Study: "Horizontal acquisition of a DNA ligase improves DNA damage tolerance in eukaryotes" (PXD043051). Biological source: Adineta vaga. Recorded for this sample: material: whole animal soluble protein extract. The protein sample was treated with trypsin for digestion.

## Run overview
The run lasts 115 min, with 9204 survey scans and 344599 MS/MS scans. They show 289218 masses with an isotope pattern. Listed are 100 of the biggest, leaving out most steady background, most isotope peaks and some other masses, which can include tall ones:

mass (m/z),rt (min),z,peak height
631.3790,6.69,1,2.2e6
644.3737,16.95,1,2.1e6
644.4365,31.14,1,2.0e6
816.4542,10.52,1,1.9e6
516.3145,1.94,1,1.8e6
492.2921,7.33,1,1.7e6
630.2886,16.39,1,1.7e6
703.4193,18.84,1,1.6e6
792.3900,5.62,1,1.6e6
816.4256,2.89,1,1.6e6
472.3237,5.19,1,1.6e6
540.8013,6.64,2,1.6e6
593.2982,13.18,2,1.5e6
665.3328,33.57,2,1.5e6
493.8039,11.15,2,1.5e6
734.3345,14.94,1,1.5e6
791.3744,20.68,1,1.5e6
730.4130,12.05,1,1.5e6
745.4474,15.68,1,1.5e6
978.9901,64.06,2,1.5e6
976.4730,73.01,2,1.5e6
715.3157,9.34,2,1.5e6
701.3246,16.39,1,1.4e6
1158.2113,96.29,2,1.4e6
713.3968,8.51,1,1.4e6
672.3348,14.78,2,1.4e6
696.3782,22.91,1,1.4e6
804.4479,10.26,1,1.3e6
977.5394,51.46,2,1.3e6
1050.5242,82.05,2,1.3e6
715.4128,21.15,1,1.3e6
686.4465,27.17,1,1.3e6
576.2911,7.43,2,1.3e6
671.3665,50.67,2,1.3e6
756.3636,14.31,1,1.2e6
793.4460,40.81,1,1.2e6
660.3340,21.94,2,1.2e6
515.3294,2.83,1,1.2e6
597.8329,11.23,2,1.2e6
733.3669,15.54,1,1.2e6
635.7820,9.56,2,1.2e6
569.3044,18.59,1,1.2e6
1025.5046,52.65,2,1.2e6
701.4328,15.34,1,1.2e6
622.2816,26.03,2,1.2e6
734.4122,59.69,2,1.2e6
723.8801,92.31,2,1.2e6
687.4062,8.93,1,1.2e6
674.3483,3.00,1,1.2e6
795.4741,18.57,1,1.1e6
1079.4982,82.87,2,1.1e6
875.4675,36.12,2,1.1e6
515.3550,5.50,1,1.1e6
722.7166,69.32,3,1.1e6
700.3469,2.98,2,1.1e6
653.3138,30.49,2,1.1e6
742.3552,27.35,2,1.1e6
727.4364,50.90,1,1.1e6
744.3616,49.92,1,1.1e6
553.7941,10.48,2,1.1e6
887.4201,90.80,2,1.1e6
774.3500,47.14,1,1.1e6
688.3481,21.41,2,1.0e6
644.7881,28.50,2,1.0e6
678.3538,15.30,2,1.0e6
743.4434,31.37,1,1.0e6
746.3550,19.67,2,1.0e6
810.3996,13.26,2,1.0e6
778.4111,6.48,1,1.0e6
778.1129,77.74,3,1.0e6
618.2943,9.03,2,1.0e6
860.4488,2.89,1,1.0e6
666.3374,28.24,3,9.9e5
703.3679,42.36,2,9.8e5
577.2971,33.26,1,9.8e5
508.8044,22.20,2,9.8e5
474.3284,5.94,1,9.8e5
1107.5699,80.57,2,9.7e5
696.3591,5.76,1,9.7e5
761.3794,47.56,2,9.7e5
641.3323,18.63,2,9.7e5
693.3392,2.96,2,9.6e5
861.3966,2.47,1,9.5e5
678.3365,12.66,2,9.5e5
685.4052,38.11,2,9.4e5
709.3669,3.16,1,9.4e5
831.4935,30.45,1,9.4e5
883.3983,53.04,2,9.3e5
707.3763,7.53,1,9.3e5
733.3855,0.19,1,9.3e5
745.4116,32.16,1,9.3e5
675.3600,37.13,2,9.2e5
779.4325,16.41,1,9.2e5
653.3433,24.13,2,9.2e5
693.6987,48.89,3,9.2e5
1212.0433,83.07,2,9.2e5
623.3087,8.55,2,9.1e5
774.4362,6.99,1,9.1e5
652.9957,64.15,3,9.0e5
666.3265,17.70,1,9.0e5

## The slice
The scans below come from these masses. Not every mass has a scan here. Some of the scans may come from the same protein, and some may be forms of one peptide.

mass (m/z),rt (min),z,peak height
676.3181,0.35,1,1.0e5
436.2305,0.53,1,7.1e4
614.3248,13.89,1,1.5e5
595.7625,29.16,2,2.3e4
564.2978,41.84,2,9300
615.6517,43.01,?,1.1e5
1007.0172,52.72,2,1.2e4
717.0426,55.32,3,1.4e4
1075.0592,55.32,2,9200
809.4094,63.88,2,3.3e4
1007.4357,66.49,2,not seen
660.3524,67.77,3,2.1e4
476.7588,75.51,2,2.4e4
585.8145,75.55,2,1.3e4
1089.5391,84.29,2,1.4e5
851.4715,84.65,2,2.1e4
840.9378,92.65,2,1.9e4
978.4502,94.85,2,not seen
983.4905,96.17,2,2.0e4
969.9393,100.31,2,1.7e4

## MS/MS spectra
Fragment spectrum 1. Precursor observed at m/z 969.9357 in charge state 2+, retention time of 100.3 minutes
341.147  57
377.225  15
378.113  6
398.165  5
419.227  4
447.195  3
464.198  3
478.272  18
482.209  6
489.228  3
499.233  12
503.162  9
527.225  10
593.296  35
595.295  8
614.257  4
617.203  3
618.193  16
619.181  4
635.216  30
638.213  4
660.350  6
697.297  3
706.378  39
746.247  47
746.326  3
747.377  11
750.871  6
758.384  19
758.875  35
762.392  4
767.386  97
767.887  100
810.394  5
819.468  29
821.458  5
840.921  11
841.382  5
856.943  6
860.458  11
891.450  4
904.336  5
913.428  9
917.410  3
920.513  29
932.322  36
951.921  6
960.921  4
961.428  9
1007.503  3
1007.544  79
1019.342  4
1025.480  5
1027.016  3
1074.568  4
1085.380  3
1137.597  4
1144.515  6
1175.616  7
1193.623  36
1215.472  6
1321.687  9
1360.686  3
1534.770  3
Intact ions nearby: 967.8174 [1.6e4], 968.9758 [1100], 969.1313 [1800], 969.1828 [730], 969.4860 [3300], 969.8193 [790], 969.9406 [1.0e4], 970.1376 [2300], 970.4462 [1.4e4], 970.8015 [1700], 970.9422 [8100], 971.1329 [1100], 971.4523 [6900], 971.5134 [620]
Candidate: C[Pyro-carbamidomethyl]DFPDQWSTLLDTMVK
Assignment confidence: moderate, 75%
Alternatives: anything else, very weak, 25%
Fragment ions: PDQ internal at 341.147; y3 at 377.225; a3 at 378.113; y4 at 478.272; b4 at 503.162; PDQW internal at 527.225; y5 at 593.296; PDQWS internal at 614.257; b5 at 618.193; y6 at 706.378; b6 at 746.247; y13-H2O^2+ at 758.384; y13-NH3^2+ at 758.875; y13^2+ at 767.386; y13^2+ isotope at 767.887; y7 at 819.468; y14^2+ at 840.921; a7 at 904.336; y8 at 920.513; b7 at 932.322; prec-H2O^2+ at 960.921; prec-NH3^2+ at 961.428; y9 at 1007.544; y10-H2O at 1175.616; y10 at 1193.623; b10-H2O at 1215.472; y11 at 1321.687

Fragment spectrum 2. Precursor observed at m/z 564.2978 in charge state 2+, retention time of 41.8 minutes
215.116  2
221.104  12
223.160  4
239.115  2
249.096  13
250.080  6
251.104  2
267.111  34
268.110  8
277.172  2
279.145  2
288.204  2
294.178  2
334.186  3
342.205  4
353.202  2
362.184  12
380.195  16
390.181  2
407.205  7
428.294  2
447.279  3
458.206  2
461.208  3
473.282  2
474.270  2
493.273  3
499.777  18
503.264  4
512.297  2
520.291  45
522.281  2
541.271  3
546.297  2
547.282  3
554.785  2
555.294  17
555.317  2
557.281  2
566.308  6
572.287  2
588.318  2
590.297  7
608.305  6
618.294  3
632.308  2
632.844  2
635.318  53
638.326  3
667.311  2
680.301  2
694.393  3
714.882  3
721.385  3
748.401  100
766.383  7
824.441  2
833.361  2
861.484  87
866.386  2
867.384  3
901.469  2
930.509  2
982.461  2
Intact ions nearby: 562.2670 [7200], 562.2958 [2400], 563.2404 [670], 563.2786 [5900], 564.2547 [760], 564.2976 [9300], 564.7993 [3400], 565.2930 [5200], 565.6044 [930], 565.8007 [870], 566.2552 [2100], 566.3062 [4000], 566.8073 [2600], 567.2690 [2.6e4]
Candidate: EHIIDLMTR
Assignment confidence: very strong, 99%
Alternatives: n/a
Fragment ions: a2 at 239.115; b2-H2O at 249.096; b2 at 267.111; IID internal at 342.205; b3-H2O at 362.184; b3 at 380.195; y3-NH3 at 390.181; y3 at 407.205; DLMT internal at 461.208; b4 at 493.273; y8^2+ at 499.777; y4-NH3 at 503.264; y4 at 520.291; prec-H2O^2+ at 555.294; b5-H2O at 590.297; b5 at 608.305; y5-NH3 at 618.294; y5 at 635.318; b6 at 721.385; y6 at 748.401; y7 at 861.484

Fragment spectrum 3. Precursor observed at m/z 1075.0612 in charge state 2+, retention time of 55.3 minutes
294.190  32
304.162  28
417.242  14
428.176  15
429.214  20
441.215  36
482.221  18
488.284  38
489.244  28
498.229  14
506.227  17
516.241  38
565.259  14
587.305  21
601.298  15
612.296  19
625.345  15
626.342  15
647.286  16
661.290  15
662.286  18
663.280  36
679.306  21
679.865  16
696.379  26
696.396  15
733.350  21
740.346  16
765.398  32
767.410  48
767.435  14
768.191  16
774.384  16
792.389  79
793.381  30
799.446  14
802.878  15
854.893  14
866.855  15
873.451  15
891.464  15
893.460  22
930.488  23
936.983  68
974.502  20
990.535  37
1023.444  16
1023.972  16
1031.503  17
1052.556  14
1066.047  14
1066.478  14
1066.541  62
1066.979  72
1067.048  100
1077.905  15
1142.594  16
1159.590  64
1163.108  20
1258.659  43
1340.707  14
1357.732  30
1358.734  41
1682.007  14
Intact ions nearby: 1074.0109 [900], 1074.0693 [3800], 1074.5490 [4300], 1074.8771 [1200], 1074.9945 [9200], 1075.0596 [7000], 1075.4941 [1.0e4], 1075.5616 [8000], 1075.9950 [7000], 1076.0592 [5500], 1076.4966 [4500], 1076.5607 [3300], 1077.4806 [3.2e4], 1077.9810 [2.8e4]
Candidate: YLSSNNIVVQTYAAHAIER
Assignment confidence: very strong, 99%
Alternatives: n/a
Fragment ions: y2 at 304.162; y3 at 417.242; y4 at 488.284; b5 at 565.259; y5 at 625.345; b6-H2O at 661.290; b6-NH3 at 662.286; b6 at 679.306; y6 at 696.379; y7 at 767.410; b7-H2O at 774.384; b7 at 792.389; b8-H2O at 873.451; b8 at 891.464; y16^2+ at 893.460; y8 at 930.488; y17^2+ at 936.983; b9 at 990.535; prec-H2O^2+ at 1066.047; prec-NH3^2+ at 1066.541; prec-NH3^2+ isotope at 1067.048; y10 at 1159.590; y11 at 1258.659; y12-NH3 at 1340.707; y12 at 1357.732; y12 isotope at 1358.734

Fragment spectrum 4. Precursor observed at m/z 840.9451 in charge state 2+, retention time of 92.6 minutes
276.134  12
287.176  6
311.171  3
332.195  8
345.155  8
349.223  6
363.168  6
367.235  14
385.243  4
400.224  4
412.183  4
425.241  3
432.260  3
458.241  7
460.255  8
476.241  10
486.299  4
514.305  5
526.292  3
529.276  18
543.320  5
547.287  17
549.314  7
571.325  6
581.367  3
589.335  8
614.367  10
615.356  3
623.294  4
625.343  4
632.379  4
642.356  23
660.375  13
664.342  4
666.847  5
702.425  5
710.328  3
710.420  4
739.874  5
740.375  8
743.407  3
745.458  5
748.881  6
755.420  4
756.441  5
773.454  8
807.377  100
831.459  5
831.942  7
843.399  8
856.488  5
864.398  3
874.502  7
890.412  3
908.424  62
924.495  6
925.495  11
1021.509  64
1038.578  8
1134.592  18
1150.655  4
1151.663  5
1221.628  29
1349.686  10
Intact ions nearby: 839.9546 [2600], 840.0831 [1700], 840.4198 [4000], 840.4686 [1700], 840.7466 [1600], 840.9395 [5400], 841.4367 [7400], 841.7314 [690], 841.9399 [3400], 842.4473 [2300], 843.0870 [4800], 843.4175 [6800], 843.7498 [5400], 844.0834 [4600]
Candidate: ALFQSILTPSFWDR
Assignment confidence: very strong, 99%
Alternatives: n/a
Fragment ions: FQ internal at 276.134; b3 at 332.195; FQS-H2O internal at 345.155; FQS internal at 363.168; a4 at 432.260; b4 at 460.255; b5-H2O at 529.276; b5 at 547.287; y4 at 623.294; a6 at 632.379; b6-H2O at 642.356; b6 at 660.375; y5 at 710.328; y12-H2O^2+ at 739.874; y12-H2O^2+ isotope at 740.375; a7 at 745.458; y12^2+ at 748.881; b7 at 773.454; y6 at 807.377; prec-H2O^2+ at 831.942; b8-H2O at 856.488; b8 at 874.502; y7-H2O at 890.412; y7 at 908.424; y8 at 1021.509; y9 at 1134.592; y10 at 1221.628; y11 at 1349.686
Apparently also in the isolation window: EGKDVLLFIDNIFR [z=2] - y4 at 549.314; y5 at 664.342; y7 at 924.495; y9 at 1150.655

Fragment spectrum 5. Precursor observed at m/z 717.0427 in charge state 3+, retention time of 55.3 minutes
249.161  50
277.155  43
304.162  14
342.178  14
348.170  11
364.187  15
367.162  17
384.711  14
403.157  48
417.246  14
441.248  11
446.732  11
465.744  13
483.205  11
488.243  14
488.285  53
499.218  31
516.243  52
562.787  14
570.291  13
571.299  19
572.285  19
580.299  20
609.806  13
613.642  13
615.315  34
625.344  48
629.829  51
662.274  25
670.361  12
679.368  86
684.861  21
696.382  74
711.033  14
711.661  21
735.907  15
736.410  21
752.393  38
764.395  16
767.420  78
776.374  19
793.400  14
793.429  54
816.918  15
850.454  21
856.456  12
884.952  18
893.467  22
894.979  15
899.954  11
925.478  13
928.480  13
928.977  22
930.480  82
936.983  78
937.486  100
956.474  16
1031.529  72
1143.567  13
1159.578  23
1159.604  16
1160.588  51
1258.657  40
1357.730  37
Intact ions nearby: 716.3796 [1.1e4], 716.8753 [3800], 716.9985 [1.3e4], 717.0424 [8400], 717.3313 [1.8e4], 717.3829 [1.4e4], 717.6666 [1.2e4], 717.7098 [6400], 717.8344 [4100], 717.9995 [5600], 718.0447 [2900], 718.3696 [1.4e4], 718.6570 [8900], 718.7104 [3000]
Same neutral mass as scan 3, at another charge and at about the same time. The peaks in common include scan 3's y6, y7, y8, y10, y11, y12, y16^2+ and y17^2+.
Candidate: YLSSNNIVVQTYAAHAIER
Assignment confidence: very strong, 99%
Alternatives: n/a
Fragment ions: a2 at 249.161; b2 at 277.155; y2 at 304.162; NNI internal at 342.178; b3 at 364.187; SSNN internal at 403.157; y3 at 417.246; NNIV internal at 441.248; y8^2+ at 465.744; y4 at 488.285; y10-H2O^2+ at 571.299; y10^2+ at 580.299; y5 at 625.344; y11^2+ at 629.829; b6-NH3 at 662.274; y12-H2O^2+ at 670.361; y12^2+ at 679.368; y6 at 696.382; prec-H2O^3+ at 711.033; y13^2+ at 735.907; y13^2+ isotope at 736.410; y7 at 767.420; y16-NH3^2+ at 884.952; y16^2+ at 893.467; y17-NH3^2+ at 928.480; y17-NH3^2+ isotope at 928.977; y8 at 930.480; y17^2+ at 936.983; y17^2+ isotope at 937.486; y9 at 1031.529; y10 at 1159.578; y11 at 1258.657; y12 at 1357.730

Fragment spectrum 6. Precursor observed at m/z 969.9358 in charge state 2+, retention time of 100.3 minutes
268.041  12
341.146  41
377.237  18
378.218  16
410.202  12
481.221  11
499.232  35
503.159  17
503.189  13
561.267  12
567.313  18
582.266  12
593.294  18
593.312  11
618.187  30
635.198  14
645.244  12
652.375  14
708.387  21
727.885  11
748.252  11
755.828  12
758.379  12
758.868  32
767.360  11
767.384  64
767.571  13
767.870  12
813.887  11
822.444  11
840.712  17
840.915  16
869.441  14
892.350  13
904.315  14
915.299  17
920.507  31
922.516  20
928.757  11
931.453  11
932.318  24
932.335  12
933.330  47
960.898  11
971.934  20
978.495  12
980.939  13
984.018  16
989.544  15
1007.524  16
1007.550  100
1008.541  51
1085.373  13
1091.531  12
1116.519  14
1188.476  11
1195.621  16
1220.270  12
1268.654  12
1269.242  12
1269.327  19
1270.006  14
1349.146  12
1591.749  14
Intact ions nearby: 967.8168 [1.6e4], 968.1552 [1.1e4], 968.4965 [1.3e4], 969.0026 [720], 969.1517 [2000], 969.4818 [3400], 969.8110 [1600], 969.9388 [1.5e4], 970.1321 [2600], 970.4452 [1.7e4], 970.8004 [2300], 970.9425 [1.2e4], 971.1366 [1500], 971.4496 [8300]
Candidate: C[Pyro-carbamidomethyl]DFPDQWSTLLDTMVK
Assignment confidence: weak, 40%
Alternatives: anything else, weak, 60%
Fragment ions: PDQ internal at 341.146; b4 at 503.159; y5 at 593.294; b5 at 618.187; y13-H2O^2+ at 758.379; y13-NH3^2+ at 758.868; y13^2+ at 767.384; y14^2+ at 840.915; b7-NH3 at 915.299; y8 at 920.507; b7 at 932.318; y9-H2O at 989.544; y9 at 1007.550

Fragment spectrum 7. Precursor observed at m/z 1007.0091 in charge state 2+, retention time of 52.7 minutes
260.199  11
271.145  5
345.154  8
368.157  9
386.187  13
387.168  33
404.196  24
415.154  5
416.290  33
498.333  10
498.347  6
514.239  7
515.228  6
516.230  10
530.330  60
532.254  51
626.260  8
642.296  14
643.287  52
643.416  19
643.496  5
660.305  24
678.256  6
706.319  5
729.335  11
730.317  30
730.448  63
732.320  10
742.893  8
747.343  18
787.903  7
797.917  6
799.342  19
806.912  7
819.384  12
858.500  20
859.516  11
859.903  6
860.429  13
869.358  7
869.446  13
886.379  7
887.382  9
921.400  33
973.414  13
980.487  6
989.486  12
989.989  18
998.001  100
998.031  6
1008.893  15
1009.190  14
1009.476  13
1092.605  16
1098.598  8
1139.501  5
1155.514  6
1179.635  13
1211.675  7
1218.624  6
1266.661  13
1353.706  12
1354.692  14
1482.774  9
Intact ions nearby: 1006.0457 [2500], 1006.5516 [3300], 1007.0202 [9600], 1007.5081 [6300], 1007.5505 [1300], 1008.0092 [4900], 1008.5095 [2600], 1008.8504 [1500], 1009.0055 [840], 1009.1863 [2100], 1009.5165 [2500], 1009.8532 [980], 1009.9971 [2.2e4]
Candidate: QFQQQSSSSFQSINGVLK
Assignment confidence: very strong, 99%
Alternatives: n/a
Fragment ions: y2 at 260.199; b3-H2O at 386.187; b3-NH3 at 387.168; b3 at 404.196; y4 at 416.290; b4-H2O at 514.239; b4-NH3 at 515.228; y5 at 530.330; b4 at 532.254; b5-H2O at 642.296; b5-NH3 at 643.287; y6 at 643.416; b5 at 660.305; b6-H2O at 729.335; b6-NH3 at 730.317; y7 at 730.448; b6 at 747.343; y8 at 858.500; y16-H2O^2+ at 860.429; y16^2+ at 869.446; b8 at 921.400; prec-H2O^2+ at 998.001; y10 at 1092.605; b10 at 1155.514; y11 at 1179.635; y12 at 1266.661; y13 at 1353.706

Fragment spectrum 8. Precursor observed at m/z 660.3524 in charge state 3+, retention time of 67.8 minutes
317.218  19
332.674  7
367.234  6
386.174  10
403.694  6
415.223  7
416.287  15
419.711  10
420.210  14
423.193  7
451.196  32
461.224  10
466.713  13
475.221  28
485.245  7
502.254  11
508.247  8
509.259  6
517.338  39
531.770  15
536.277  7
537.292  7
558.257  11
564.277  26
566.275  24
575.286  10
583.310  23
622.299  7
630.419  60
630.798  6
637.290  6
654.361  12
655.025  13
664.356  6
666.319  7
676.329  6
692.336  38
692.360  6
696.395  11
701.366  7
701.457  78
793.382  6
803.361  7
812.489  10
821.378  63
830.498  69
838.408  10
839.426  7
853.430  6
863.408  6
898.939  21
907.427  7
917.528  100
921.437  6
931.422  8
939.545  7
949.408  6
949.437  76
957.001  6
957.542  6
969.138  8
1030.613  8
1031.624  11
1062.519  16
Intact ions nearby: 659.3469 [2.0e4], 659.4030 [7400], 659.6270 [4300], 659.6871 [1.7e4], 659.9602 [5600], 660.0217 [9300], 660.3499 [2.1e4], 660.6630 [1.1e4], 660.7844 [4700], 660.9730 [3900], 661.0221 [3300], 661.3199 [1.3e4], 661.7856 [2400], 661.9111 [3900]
Candidate: SPEHIQEQLSEAITVIGK
Assignment confidence: very strong, 99%
Alternatives: n/a
Fragment ions: y3 at 317.218; y4 at 416.287; b4 at 451.196; b8-NH3^2+ at 466.713; b8^2+ at 475.221; EHIQ internal at 508.247; y5 at 517.338; b9^2+ at 531.770; b5 at 564.277; b10-H2O^2+ at 566.275; b10^2+ at 575.286; y6 at 630.419; b11-H2O^2+ at 630.798; b12-H2O^2+ at 666.319; b6 at 692.336; y7 at 701.457; a7 at 793.382; b7-H2O at 803.361; y8-H2O at 812.489; b7 at 821.378; y8 at 830.498; y9 at 917.528; a8 at 921.437; b8-H2O at 931.422; b8 at 949.437; y10 at 1030.613; b9 at 1062.519

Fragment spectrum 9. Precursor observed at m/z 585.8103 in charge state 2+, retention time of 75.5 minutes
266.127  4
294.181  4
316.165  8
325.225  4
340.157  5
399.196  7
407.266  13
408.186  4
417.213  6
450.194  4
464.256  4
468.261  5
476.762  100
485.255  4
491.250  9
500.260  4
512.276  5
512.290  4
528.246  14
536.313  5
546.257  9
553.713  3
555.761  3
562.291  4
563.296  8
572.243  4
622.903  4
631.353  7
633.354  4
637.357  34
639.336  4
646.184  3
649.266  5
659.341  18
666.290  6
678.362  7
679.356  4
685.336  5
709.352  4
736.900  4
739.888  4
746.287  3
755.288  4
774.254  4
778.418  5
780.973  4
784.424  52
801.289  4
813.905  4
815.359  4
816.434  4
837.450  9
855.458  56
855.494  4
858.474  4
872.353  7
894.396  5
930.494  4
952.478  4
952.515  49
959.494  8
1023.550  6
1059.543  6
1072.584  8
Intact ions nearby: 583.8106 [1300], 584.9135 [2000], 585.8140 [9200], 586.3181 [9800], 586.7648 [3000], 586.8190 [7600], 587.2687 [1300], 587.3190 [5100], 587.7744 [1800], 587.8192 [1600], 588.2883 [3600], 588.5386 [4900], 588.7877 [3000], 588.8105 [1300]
Candidate: FAPAFTELFK
Assignment confidence: very strong, 99%
Alternatives: n/a
Fragment ions: y2 at 294.181; b3 at 316.165; y3 at 407.266; PAFT internal at 417.213; y8^2+ at 476.762; FTEL internal at 491.250; y9^2+ at 512.276; y4 at 536.313; PAFTE internal at 546.257; y5 at 637.357; PAFTEL internal at 659.341; y6 at 784.424; y7-H2O at 837.450; y7 at 855.458; y8 at 952.515; y9 at 1023.550

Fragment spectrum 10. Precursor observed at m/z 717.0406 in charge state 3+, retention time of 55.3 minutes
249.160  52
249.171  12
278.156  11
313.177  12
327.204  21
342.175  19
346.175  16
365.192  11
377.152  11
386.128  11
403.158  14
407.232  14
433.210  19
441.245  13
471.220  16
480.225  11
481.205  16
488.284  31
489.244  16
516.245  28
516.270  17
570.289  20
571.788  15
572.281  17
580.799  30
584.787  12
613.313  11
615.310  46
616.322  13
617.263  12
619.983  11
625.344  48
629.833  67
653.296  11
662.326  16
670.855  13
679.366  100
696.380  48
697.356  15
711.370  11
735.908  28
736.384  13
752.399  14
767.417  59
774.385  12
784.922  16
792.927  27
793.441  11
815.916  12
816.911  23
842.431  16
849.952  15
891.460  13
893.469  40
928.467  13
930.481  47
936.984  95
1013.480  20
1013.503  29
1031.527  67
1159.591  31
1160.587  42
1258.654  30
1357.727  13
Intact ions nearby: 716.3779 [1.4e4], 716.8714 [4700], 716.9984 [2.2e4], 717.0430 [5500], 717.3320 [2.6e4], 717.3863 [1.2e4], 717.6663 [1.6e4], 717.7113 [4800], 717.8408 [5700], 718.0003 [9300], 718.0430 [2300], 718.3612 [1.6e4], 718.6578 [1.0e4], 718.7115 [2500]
The same precursor as scan 5 and at about the same time. Recurring here: that scan's y10, y11, y11^2+, y12, y12^2+, y13^2+, y16^2+ and y17^2+.
Candidate: YLSSNNIVVQTYAAHAIER
Assignment confidence: very strong, 99%
Alternatives: n/a
Fragment ions: a2 at 249.160; y5^2+ at 313.177; NIV internal at 327.204; NNI internal at 342.175; b3-H2O at 346.175; SSNN internal at 403.158; b4-H2O at 433.210; NNIV internal at 441.245; y4 at 488.284; y9^2+ at 516.270; y10-NH3^2+ at 571.788; y5 at 625.344; y11^2+ at 629.833; y12-NH3^2+ at 670.855; y12^2+ at 679.366; y6 at 696.380; prec-NH3^3+ at 711.370; y13^2+ at 735.908; y7 at 767.417; b7-H2O at 774.385; y14^2+ at 792.927; y15^2+ at 849.952; b8 at 891.460; y16^2+ at 893.469; y17-NH3^2+ at 928.467; y8 at 930.481; y17^2+ at 936.984; y9 at 1031.527; y10 at 1159.591; y10 isotope at 1160.587; y11 at 1258.654; y12 at 1357.727

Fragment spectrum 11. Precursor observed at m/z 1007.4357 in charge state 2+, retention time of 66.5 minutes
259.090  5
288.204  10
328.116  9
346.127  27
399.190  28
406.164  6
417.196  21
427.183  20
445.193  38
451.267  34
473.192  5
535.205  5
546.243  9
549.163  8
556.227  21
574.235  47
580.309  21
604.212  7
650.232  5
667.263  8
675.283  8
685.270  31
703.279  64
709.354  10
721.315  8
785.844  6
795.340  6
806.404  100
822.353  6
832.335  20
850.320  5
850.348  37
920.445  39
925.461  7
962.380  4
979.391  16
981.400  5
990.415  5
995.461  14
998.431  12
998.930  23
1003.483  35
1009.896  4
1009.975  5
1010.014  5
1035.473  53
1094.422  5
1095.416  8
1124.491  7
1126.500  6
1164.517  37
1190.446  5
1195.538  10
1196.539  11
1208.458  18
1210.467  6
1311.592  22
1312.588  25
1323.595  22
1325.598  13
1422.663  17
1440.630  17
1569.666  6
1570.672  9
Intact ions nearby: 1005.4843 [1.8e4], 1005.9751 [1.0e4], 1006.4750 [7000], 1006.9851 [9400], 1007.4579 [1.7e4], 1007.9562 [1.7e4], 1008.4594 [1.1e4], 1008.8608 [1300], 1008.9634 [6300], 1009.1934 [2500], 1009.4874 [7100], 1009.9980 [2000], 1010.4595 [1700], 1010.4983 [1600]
Candidate: ESD[Methyl]VEEFEDNPEEYIR
Assignment confidence: weak, 55%
Alternatives: E[Methyl]SDVEEFEDNPEEYIR, very weak, 35%
Positional isomers that this scan does not fully resolve.
Fragment ions (top candidate): y2 at 288.204; b3-H2O at 328.116; b3 at 346.127; EEF internal at 406.164; a4 at 417.196; b4-H2O at 427.183; b4 at 445.193; y3 at 451.267; EEFE internal at 535.205; a5 at 546.243; b5-H2O at 556.227; b5 at 574.235; y4 at 580.309; a6 at 675.283; b6-H2O at 685.270; b6 at 703.279; y5 at 709.354; y6 at 806.404; a7 at 822.353; b7-H2O at 832.335; b7 at 850.348; y7 at 920.445; b8 at 979.391; prec-H2O^2+ at 998.431; prec-NH3^2+ at 998.930; y8 at 1035.473; b9 at 1094.422; y9 at 1164.517; b10-H2O at 1190.446; b10 at 1208.458; y10 at 1311.592; y10 isotope at 1312.588; y11 at 1440.630; y12 at 1569.666; y12 isotope at 1570.672

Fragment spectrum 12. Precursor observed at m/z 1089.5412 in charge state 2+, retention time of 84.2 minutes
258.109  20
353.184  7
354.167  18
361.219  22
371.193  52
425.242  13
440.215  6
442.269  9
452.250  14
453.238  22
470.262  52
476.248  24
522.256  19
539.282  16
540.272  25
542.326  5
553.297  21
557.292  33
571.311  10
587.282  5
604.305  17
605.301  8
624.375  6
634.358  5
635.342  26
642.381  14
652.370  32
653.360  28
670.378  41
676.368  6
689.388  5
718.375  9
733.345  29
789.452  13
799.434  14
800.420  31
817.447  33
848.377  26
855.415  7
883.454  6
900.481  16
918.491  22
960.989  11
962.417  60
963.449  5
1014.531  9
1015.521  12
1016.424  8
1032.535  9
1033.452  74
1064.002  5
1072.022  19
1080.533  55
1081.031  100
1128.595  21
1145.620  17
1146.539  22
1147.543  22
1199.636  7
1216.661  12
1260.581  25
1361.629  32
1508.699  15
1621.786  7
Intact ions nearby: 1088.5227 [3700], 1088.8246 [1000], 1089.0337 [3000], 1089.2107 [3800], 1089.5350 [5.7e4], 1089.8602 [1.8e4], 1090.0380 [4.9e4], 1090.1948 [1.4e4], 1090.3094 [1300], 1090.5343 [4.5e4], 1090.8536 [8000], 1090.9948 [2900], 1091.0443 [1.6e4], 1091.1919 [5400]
Candidate: QELVSLFTNLANDEQDSVR
Assignment confidence: moderate, 75%
Alternatives: anything else, very weak, 25%
Fragment ions: b2 at 258.109; b3-H2O at 353.184; b3-NH3 at 354.167; y3 at 361.219; b3 at 371.193; a4 at 442.269; b4-H2O at 452.250; b4-NH3 at 453.238; b4 at 470.262; y4 at 476.248; b5-H2O at 539.282; b5-NH3 at 540.272; b5 at 557.292; y5-NH3 at 587.282; y5 at 604.305; a6 at 642.381; b6-H2O at 652.370; b6 at 670.378; y6 at 733.345; a7 at 789.452; b7-H2O at 799.434; b7-NH3 at 800.420; b7 at 817.447; y7 at 848.377; b8-H2O at 900.481; b8 at 918.491; y17^2+ at 960.989; y8 at 962.417; b9-H2O at 1014.531; y9-NH3 at 1016.424; b9 at 1032.535; y9 at 1033.452; prec-H2O^2+ at 1080.533; prec-NH3^2+ at 1081.031; b10-NH3 at 1128.595; b10 at 1145.620; y10 at 1146.539; y10 isotope at 1147.543; b11-NH3 at 1199.636; b11 at 1216.661; y11 at 1260.581; y12 at 1361.629; y13 at 1508.699; y14 at 1621.786

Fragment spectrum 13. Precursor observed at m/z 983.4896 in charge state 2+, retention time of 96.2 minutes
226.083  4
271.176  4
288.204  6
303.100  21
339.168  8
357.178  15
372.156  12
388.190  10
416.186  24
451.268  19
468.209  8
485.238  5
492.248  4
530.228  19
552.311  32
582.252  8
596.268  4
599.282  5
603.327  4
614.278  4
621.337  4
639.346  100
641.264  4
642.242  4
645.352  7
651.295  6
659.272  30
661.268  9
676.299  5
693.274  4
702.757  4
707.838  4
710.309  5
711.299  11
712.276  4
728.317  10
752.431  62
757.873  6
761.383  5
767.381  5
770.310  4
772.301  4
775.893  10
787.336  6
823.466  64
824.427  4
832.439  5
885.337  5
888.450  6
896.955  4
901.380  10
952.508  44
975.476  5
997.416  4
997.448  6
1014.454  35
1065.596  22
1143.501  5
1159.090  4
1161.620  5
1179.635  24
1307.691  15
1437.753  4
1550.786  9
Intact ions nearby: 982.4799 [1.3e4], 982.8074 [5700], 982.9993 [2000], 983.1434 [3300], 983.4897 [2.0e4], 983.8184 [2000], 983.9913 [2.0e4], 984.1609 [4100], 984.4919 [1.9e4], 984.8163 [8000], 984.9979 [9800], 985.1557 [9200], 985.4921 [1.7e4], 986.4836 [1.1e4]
Candidate: [Acetyl]-MEINEQNLEALSTYLR
Assignment confidence: very strong, 99%
Alternatives: n/a
Fragment ions: y2-NH3 at 271.176; y2 at 288.204; b2 at 303.100; EIN-H2O internal at 339.168; EIN internal at 357.178; a3 at 388.190; b3 at 416.186; y3 at 451.268; INEQ internal at 485.238; b4 at 530.228; y4 at 552.311; y5-H2O at 621.337; y5 at 639.346; b5-H2O at 641.264; b5-NH3 at 642.242; y11-H2O^2+ at 645.352; b5 at 659.272; y6 at 752.431; y13-NH3^2+ at 767.381; b6-NH3 at 770.310; y13^2+ at 775.893; b6 at 787.336; y7 at 823.466; y14^2+ at 832.439; y15-NH3^2+ at 888.450; y15^2+ at 896.955; b7 at 901.380; y8 at 952.508; b8-NH3 at 997.416; b8 at 1014.454; y9 at 1065.596; b9 at 1143.501; y10-H2O at 1161.620; y10 at 1179.635; y11 at 1307.691; y13 at 1550.786

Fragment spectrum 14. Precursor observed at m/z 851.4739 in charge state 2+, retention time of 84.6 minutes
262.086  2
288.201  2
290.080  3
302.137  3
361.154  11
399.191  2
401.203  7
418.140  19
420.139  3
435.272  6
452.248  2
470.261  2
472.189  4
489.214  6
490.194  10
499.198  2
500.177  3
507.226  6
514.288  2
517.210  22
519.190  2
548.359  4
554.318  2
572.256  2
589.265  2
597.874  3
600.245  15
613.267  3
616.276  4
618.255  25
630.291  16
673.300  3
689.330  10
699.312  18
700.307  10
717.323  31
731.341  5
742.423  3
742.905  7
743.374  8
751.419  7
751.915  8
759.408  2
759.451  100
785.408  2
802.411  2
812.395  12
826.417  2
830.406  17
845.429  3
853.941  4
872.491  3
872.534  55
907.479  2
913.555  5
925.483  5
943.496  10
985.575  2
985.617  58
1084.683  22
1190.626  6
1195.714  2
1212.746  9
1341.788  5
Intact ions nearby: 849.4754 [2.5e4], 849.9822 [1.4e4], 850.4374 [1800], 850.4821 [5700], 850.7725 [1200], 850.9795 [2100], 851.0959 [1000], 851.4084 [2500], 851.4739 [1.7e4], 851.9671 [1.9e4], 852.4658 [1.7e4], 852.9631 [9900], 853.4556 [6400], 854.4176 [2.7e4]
Candidate: TVC[Carbamidomethyl]EQVILPNLFLR
Assignment confidence: very strong, 99%
Alternatives: n/a
Fragment ions: C[Carbamidomethyl]E-CO internal at 262.086; y2 at 288.201; C[Carbamidomethyl]E internal at 290.080; b3 at 361.154; C[Carbamidomethyl]EQ internal at 418.140; y3 at 435.272; EQVI internal at 470.261; b4-H2O at 472.189; b4 at 490.194; VC[Carbamidomethyl]EQ internal at 517.210; y4 at 548.359; b5-H2O at 600.245; b5 at 618.255; a6 at 689.330; b6-H2O at 699.312; b6 at 717.323; y6-NH3 at 742.423; y12-NH3^2+ at 742.905; y12^2+ at 751.419; y12^2+ isotope at 751.915; y6 at 759.451; a7 at 802.411; b7-H2O at 812.395; b7 at 830.406; y7 at 872.534; b8-H2O at 925.483; b8 at 943.496; y8 at 985.617; y9 at 1084.683; y10-NH3 at 1195.714; y10 at 1212.746; y11 at 1341.788

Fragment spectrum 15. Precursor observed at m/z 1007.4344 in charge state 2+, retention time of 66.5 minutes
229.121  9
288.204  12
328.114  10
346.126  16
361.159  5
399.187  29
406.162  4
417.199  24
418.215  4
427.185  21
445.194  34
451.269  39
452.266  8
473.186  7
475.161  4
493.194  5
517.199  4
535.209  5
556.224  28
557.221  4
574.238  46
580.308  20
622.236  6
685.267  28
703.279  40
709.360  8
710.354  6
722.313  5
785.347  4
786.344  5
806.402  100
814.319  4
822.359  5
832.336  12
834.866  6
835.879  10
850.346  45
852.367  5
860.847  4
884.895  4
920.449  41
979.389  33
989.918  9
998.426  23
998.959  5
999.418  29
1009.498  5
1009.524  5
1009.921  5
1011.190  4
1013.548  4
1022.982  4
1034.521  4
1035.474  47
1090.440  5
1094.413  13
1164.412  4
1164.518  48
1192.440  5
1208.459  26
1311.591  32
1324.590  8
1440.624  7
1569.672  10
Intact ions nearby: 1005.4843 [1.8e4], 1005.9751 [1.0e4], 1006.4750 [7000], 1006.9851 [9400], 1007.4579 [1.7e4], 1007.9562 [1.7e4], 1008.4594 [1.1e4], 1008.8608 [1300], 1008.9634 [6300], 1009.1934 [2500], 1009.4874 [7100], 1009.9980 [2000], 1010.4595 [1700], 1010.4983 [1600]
Candidate: ESD[Methyl]VEEFEDNPEEYIR
Assignment confidence: weak, 55%
Alternatives: E[Methyl]SDVEEFEDNPEEYIR, very weak, 35%
Positional isomers that this scan does not fully resolve.
Fragment ions (top candidate): y2 at 288.204; b3-H2O at 328.114; b3 at 346.126; EEF internal at 406.162; a4 at 417.199; b4-H2O at 427.185; b4 at 445.194; y3 at 451.269; b5-H2O at 556.224; b5 at 574.238; y4 at 580.308; b6-H2O at 685.267; b6 at 703.279; y5 at 709.360; y12^2+ at 785.347; y6 at 806.402; b7-H2O at 832.336; y13^2+ at 834.866; b7 at 850.346; y7 at 920.449; b8 at 979.389; prec-H2O^2+ at 998.426; y8 at 1035.474; b9 at 1094.413; y9 at 1164.518; b10 at 1208.459; y10 at 1311.591; y11 at 1440.624; y12 at 1569.672

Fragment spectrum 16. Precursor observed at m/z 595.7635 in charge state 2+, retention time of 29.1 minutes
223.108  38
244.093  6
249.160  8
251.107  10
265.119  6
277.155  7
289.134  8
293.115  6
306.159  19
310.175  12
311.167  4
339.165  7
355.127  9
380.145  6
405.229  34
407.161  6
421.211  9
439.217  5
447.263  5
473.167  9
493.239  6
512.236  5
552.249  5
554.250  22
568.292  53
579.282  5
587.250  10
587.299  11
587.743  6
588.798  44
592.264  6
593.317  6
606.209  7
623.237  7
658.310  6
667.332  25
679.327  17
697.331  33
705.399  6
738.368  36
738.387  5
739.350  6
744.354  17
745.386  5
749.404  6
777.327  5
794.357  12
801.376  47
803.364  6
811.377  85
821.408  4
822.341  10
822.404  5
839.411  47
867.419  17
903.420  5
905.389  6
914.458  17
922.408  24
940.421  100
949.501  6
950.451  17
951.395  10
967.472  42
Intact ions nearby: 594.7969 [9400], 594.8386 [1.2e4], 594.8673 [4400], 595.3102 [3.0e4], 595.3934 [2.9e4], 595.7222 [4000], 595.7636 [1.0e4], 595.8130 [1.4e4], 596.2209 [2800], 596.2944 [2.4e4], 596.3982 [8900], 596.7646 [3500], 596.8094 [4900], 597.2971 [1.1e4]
Candidate: SYENEYVMR
Assignment confidence: very strong, 99%
Alternatives: n/a
Fragment ions: a2 at 223.108; EN internal at 244.093; b2 at 251.107; YE-CO internal at 265.119; y2-NH3 at 289.134; YE internal at 293.115; y2 at 306.159; b3 at 380.145; y3 at 405.229; y8^2+ at 552.249; y4 at 568.292; prec-NH3^2+ at 587.250; b5-NH3 at 606.209; b5 at 623.237; y5-H2O at 679.327; y5 at 697.331; y6-NH3 at 794.357; y6 at 811.377; y7-H2O at 922.408; y7 at 940.421

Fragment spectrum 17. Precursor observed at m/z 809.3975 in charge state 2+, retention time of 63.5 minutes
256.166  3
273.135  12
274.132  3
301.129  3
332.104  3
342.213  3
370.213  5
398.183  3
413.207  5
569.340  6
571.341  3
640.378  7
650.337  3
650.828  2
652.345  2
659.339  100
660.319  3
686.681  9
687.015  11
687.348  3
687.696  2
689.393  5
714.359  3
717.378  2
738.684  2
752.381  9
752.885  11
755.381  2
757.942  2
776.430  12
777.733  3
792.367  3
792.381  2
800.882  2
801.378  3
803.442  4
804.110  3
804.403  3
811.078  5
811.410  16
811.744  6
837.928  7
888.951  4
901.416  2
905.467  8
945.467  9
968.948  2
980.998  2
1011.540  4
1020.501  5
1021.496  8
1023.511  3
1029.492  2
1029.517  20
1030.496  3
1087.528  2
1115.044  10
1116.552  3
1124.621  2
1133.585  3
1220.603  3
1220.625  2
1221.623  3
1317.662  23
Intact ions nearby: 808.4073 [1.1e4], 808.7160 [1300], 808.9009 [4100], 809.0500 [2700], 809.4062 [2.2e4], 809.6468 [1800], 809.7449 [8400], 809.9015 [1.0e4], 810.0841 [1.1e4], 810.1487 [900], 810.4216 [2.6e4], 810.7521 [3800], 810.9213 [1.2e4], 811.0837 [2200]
Candidate: NWPSLDESNSISIR
Assignment confidence: very strong, 99%
Alternatives: n/a
Fragment ions: a2 at 273.135; b2 at 301.129; b3 at 398.183; PSLD internal at 413.207; y12-H2O^2+ at 650.337; y12-NH3^2+ at 650.828; y12^2+ at 659.339; y6 at 689.393; y13^2+ at 752.381; y13^2+ isotope at 752.885; y7 at 776.430; prec-NH3^2+ at 800.882; prec-NH3^2+ isotope at 801.378; y8 at 905.467; y9 at 1020.501; y10-NH3 at 1116.552; y10 at 1133.585; y11 at 1220.603; y12 at 1317.662

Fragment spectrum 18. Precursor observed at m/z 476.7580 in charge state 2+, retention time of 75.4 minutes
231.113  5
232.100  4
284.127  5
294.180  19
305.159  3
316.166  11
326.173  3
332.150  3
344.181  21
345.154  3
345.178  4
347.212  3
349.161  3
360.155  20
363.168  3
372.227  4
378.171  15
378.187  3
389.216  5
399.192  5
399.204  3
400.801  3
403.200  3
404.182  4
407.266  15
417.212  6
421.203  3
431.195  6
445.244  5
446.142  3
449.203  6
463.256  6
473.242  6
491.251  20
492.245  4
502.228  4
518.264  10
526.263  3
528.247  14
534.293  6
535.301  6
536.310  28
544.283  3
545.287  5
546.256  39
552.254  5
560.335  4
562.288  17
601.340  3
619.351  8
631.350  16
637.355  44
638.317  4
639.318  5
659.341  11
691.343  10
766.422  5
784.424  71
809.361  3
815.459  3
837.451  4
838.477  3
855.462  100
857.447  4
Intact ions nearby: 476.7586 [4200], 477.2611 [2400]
Against scan 9, this peptide measures about 218.10 Da lighter. Recurring here: that scan's y2, y3, y4, y5, y6 and y7.
Candidate: PAFTELFK
Assignment confidence: very strong, 99%
Alternatives: n/a
Fragment ions: y2 at 294.180; b3 at 316.166; TEL-H2O internal at 326.173; TEL internal at 344.181; a4 at 389.216; b4-H2O at 399.204; y3 at 407.266; b4 at 417.212; AFTE internal at 449.203; FTEL internal at 491.251; a5 at 518.264; b5-H2O at 528.247; y4 at 536.310; b5 at 546.256; y5-H2O at 619.351; y5 at 637.355; b6 at 659.341; y6 at 784.424; y7-H2O at 837.451; y7 at 855.462

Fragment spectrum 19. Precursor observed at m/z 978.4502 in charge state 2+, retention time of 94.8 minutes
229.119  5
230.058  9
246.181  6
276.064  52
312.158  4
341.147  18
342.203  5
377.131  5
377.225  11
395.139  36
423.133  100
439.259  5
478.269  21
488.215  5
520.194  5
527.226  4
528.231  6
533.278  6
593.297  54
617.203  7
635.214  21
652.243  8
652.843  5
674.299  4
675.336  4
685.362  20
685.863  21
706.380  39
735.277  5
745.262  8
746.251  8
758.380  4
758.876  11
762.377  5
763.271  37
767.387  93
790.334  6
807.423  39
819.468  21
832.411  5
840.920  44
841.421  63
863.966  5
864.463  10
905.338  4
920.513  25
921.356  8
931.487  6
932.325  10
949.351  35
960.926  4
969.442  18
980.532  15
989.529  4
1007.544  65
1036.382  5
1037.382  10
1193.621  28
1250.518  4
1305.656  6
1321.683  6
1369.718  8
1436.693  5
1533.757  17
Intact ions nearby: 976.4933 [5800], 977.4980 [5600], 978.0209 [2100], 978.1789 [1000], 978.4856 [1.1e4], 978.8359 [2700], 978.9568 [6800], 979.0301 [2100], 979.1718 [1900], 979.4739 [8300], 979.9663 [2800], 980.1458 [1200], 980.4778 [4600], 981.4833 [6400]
Candidate: C[Carbamidomethyl]DFPDQWSTLLDTMVK
Assignment confidence: very strong, 99%
Alternatives: n/a
Fragment ions: LD internal at 229.119; y2 at 246.181; b2 at 276.064; PDQ internal at 341.147; LLD internal at 342.203; y3 at 377.225; a3 at 395.139; b3 at 423.133; y4 at 478.269; FPDQ internal at 488.215; PDQW internal at 527.226; y5 at 593.297; b5-H2O at 617.203; b5 at 635.214; y6 at 706.380; a6 at 735.277; b6-H2O at 745.262; b6-NH3 at 746.251; y13-H2O^2+ at 758.380; y13-NH3^2+ at 758.876; b6 at 763.271; y13^2+ at 767.387; y7 at 819.468; y14-NH3^2+ at 832.411; y14^2+ at 840.920; y14^2+ isotope at 841.421; y8 at 920.513; a7 at 921.356; b7-NH3 at 932.325; b7 at 949.351; prec-H2O^2+ at 969.442; y9-H2O at 989.529; y9 at 1007.544; b8 at 1036.382; y10 at 1193.621; b10 at 1250.518; y11 at 1321.683; y13 at 1533.757

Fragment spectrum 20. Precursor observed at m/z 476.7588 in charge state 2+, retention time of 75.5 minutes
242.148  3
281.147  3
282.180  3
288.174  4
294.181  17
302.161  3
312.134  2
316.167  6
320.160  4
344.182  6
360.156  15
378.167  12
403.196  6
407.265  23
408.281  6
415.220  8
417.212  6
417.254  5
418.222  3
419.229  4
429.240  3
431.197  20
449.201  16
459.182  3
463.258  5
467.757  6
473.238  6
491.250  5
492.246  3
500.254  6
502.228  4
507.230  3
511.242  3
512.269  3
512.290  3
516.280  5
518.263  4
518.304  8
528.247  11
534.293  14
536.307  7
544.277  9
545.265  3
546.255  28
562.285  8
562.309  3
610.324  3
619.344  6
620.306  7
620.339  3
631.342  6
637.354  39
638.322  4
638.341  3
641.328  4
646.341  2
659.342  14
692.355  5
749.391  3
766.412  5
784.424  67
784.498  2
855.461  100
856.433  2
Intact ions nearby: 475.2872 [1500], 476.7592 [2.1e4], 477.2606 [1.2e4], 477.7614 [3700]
The same precursor as scan 18 and at about the same time. Recurring here: that scan's b5, b6, y2, y3, y4, y5, y6 and y7.
Candidate: PAFTELFK
Assignment confidence: very strong, 99%
Alternatives: n/a
Fragment ions: a3 at 288.174; y2 at 294.181; b3 at 316.167; AFT internal at 320.160; TEL internal at 344.182; FTE-H2O internal at 360.156; FTE internal at 378.167; y3 at 407.265; b4 at 417.212; y7-H2O^2+ at 419.229; AFTE internal at 449.201; prec-H2O^2+ at 467.757; FTEL internal at 491.250; a5 at 518.263; b5-H2O at 528.247; y4 at 536.307; b5 at 546.255; y5-H2O at 619.344; a6 at 631.342; y5 at 637.354; b6-H2O at 641.328; b6 at 659.342; y6-H2O at 766.412; y6 at 784.424; y7 at 855.461

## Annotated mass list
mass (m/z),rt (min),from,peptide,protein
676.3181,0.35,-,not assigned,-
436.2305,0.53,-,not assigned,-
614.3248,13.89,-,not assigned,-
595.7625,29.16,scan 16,SYENEYVMR,Exportin-2 (A0A813N0V5)
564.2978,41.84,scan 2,EHIIDLMTR,Exportin-2 (A0A813N0V5)
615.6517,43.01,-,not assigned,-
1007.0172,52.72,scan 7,QFQQQSSSSFQSINGVLK,Exportin-2 (A0A813N0V5)
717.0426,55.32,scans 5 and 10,YLSSNNIVVQTYAAHAIER,Exportin-2 (A0A813N0V5)
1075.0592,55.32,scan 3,YLSSNNIVVQTYAAHAIER,Exportin-2 (A0A813N0V5)
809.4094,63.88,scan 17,NWPSLDESNSISIR,Exportin-2 (A0A813N0V5)
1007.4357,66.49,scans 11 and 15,ESD[Methyl]VEEFEDNPEEYIR (site uncertain),Exportin-2 (A0A813N0V5)
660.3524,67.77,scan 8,SPEHIQEQLSEAITVIGK,a variant or close relative of Exportin-2 (A0A813N0V5)
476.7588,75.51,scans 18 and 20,PAFTELFK,Exportin-2 (A0A813N0V5)
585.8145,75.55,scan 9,FAPAFTELFK,Exportin-2 (A0A813N0V5)
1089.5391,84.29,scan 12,QELVSLFTNLANDEQDSVR (uncertain),-
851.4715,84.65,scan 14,TVC[Carbamidomethyl]EQVILPNLFLR,Exportin-2 (A0A813N0V5)
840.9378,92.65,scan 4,ALFQSILTPSFWDR,Exportin-2 (A0A813N0V5)
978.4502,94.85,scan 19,C[Carbamidomethyl]DFPDQWSTLLDTMVK,Exportin-2 (A0A813N0V5)
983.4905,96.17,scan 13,[Acetyl]-MEINEQNLEALSTYLR,Exportin-2 (A0A813N0V5)
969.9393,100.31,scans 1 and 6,C[Pyro-carbamidomethyl]DFPDQWSTLLDTMVK (uncertain),"Exportin-2 (A0A813N0V5), if the peptide is right"

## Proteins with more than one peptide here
- Scans 2, 3, 4, 5, 7, 8, 9, 10, 11, 13, 14, 15, 16, 17, 18, 19 and 20: 13 peptides of Exportin-2 (JYZ213_LOCUS1152, A0A813N0V5, Adineta steineri) or of its close relatives. Scans 1 and 6 may belong here too.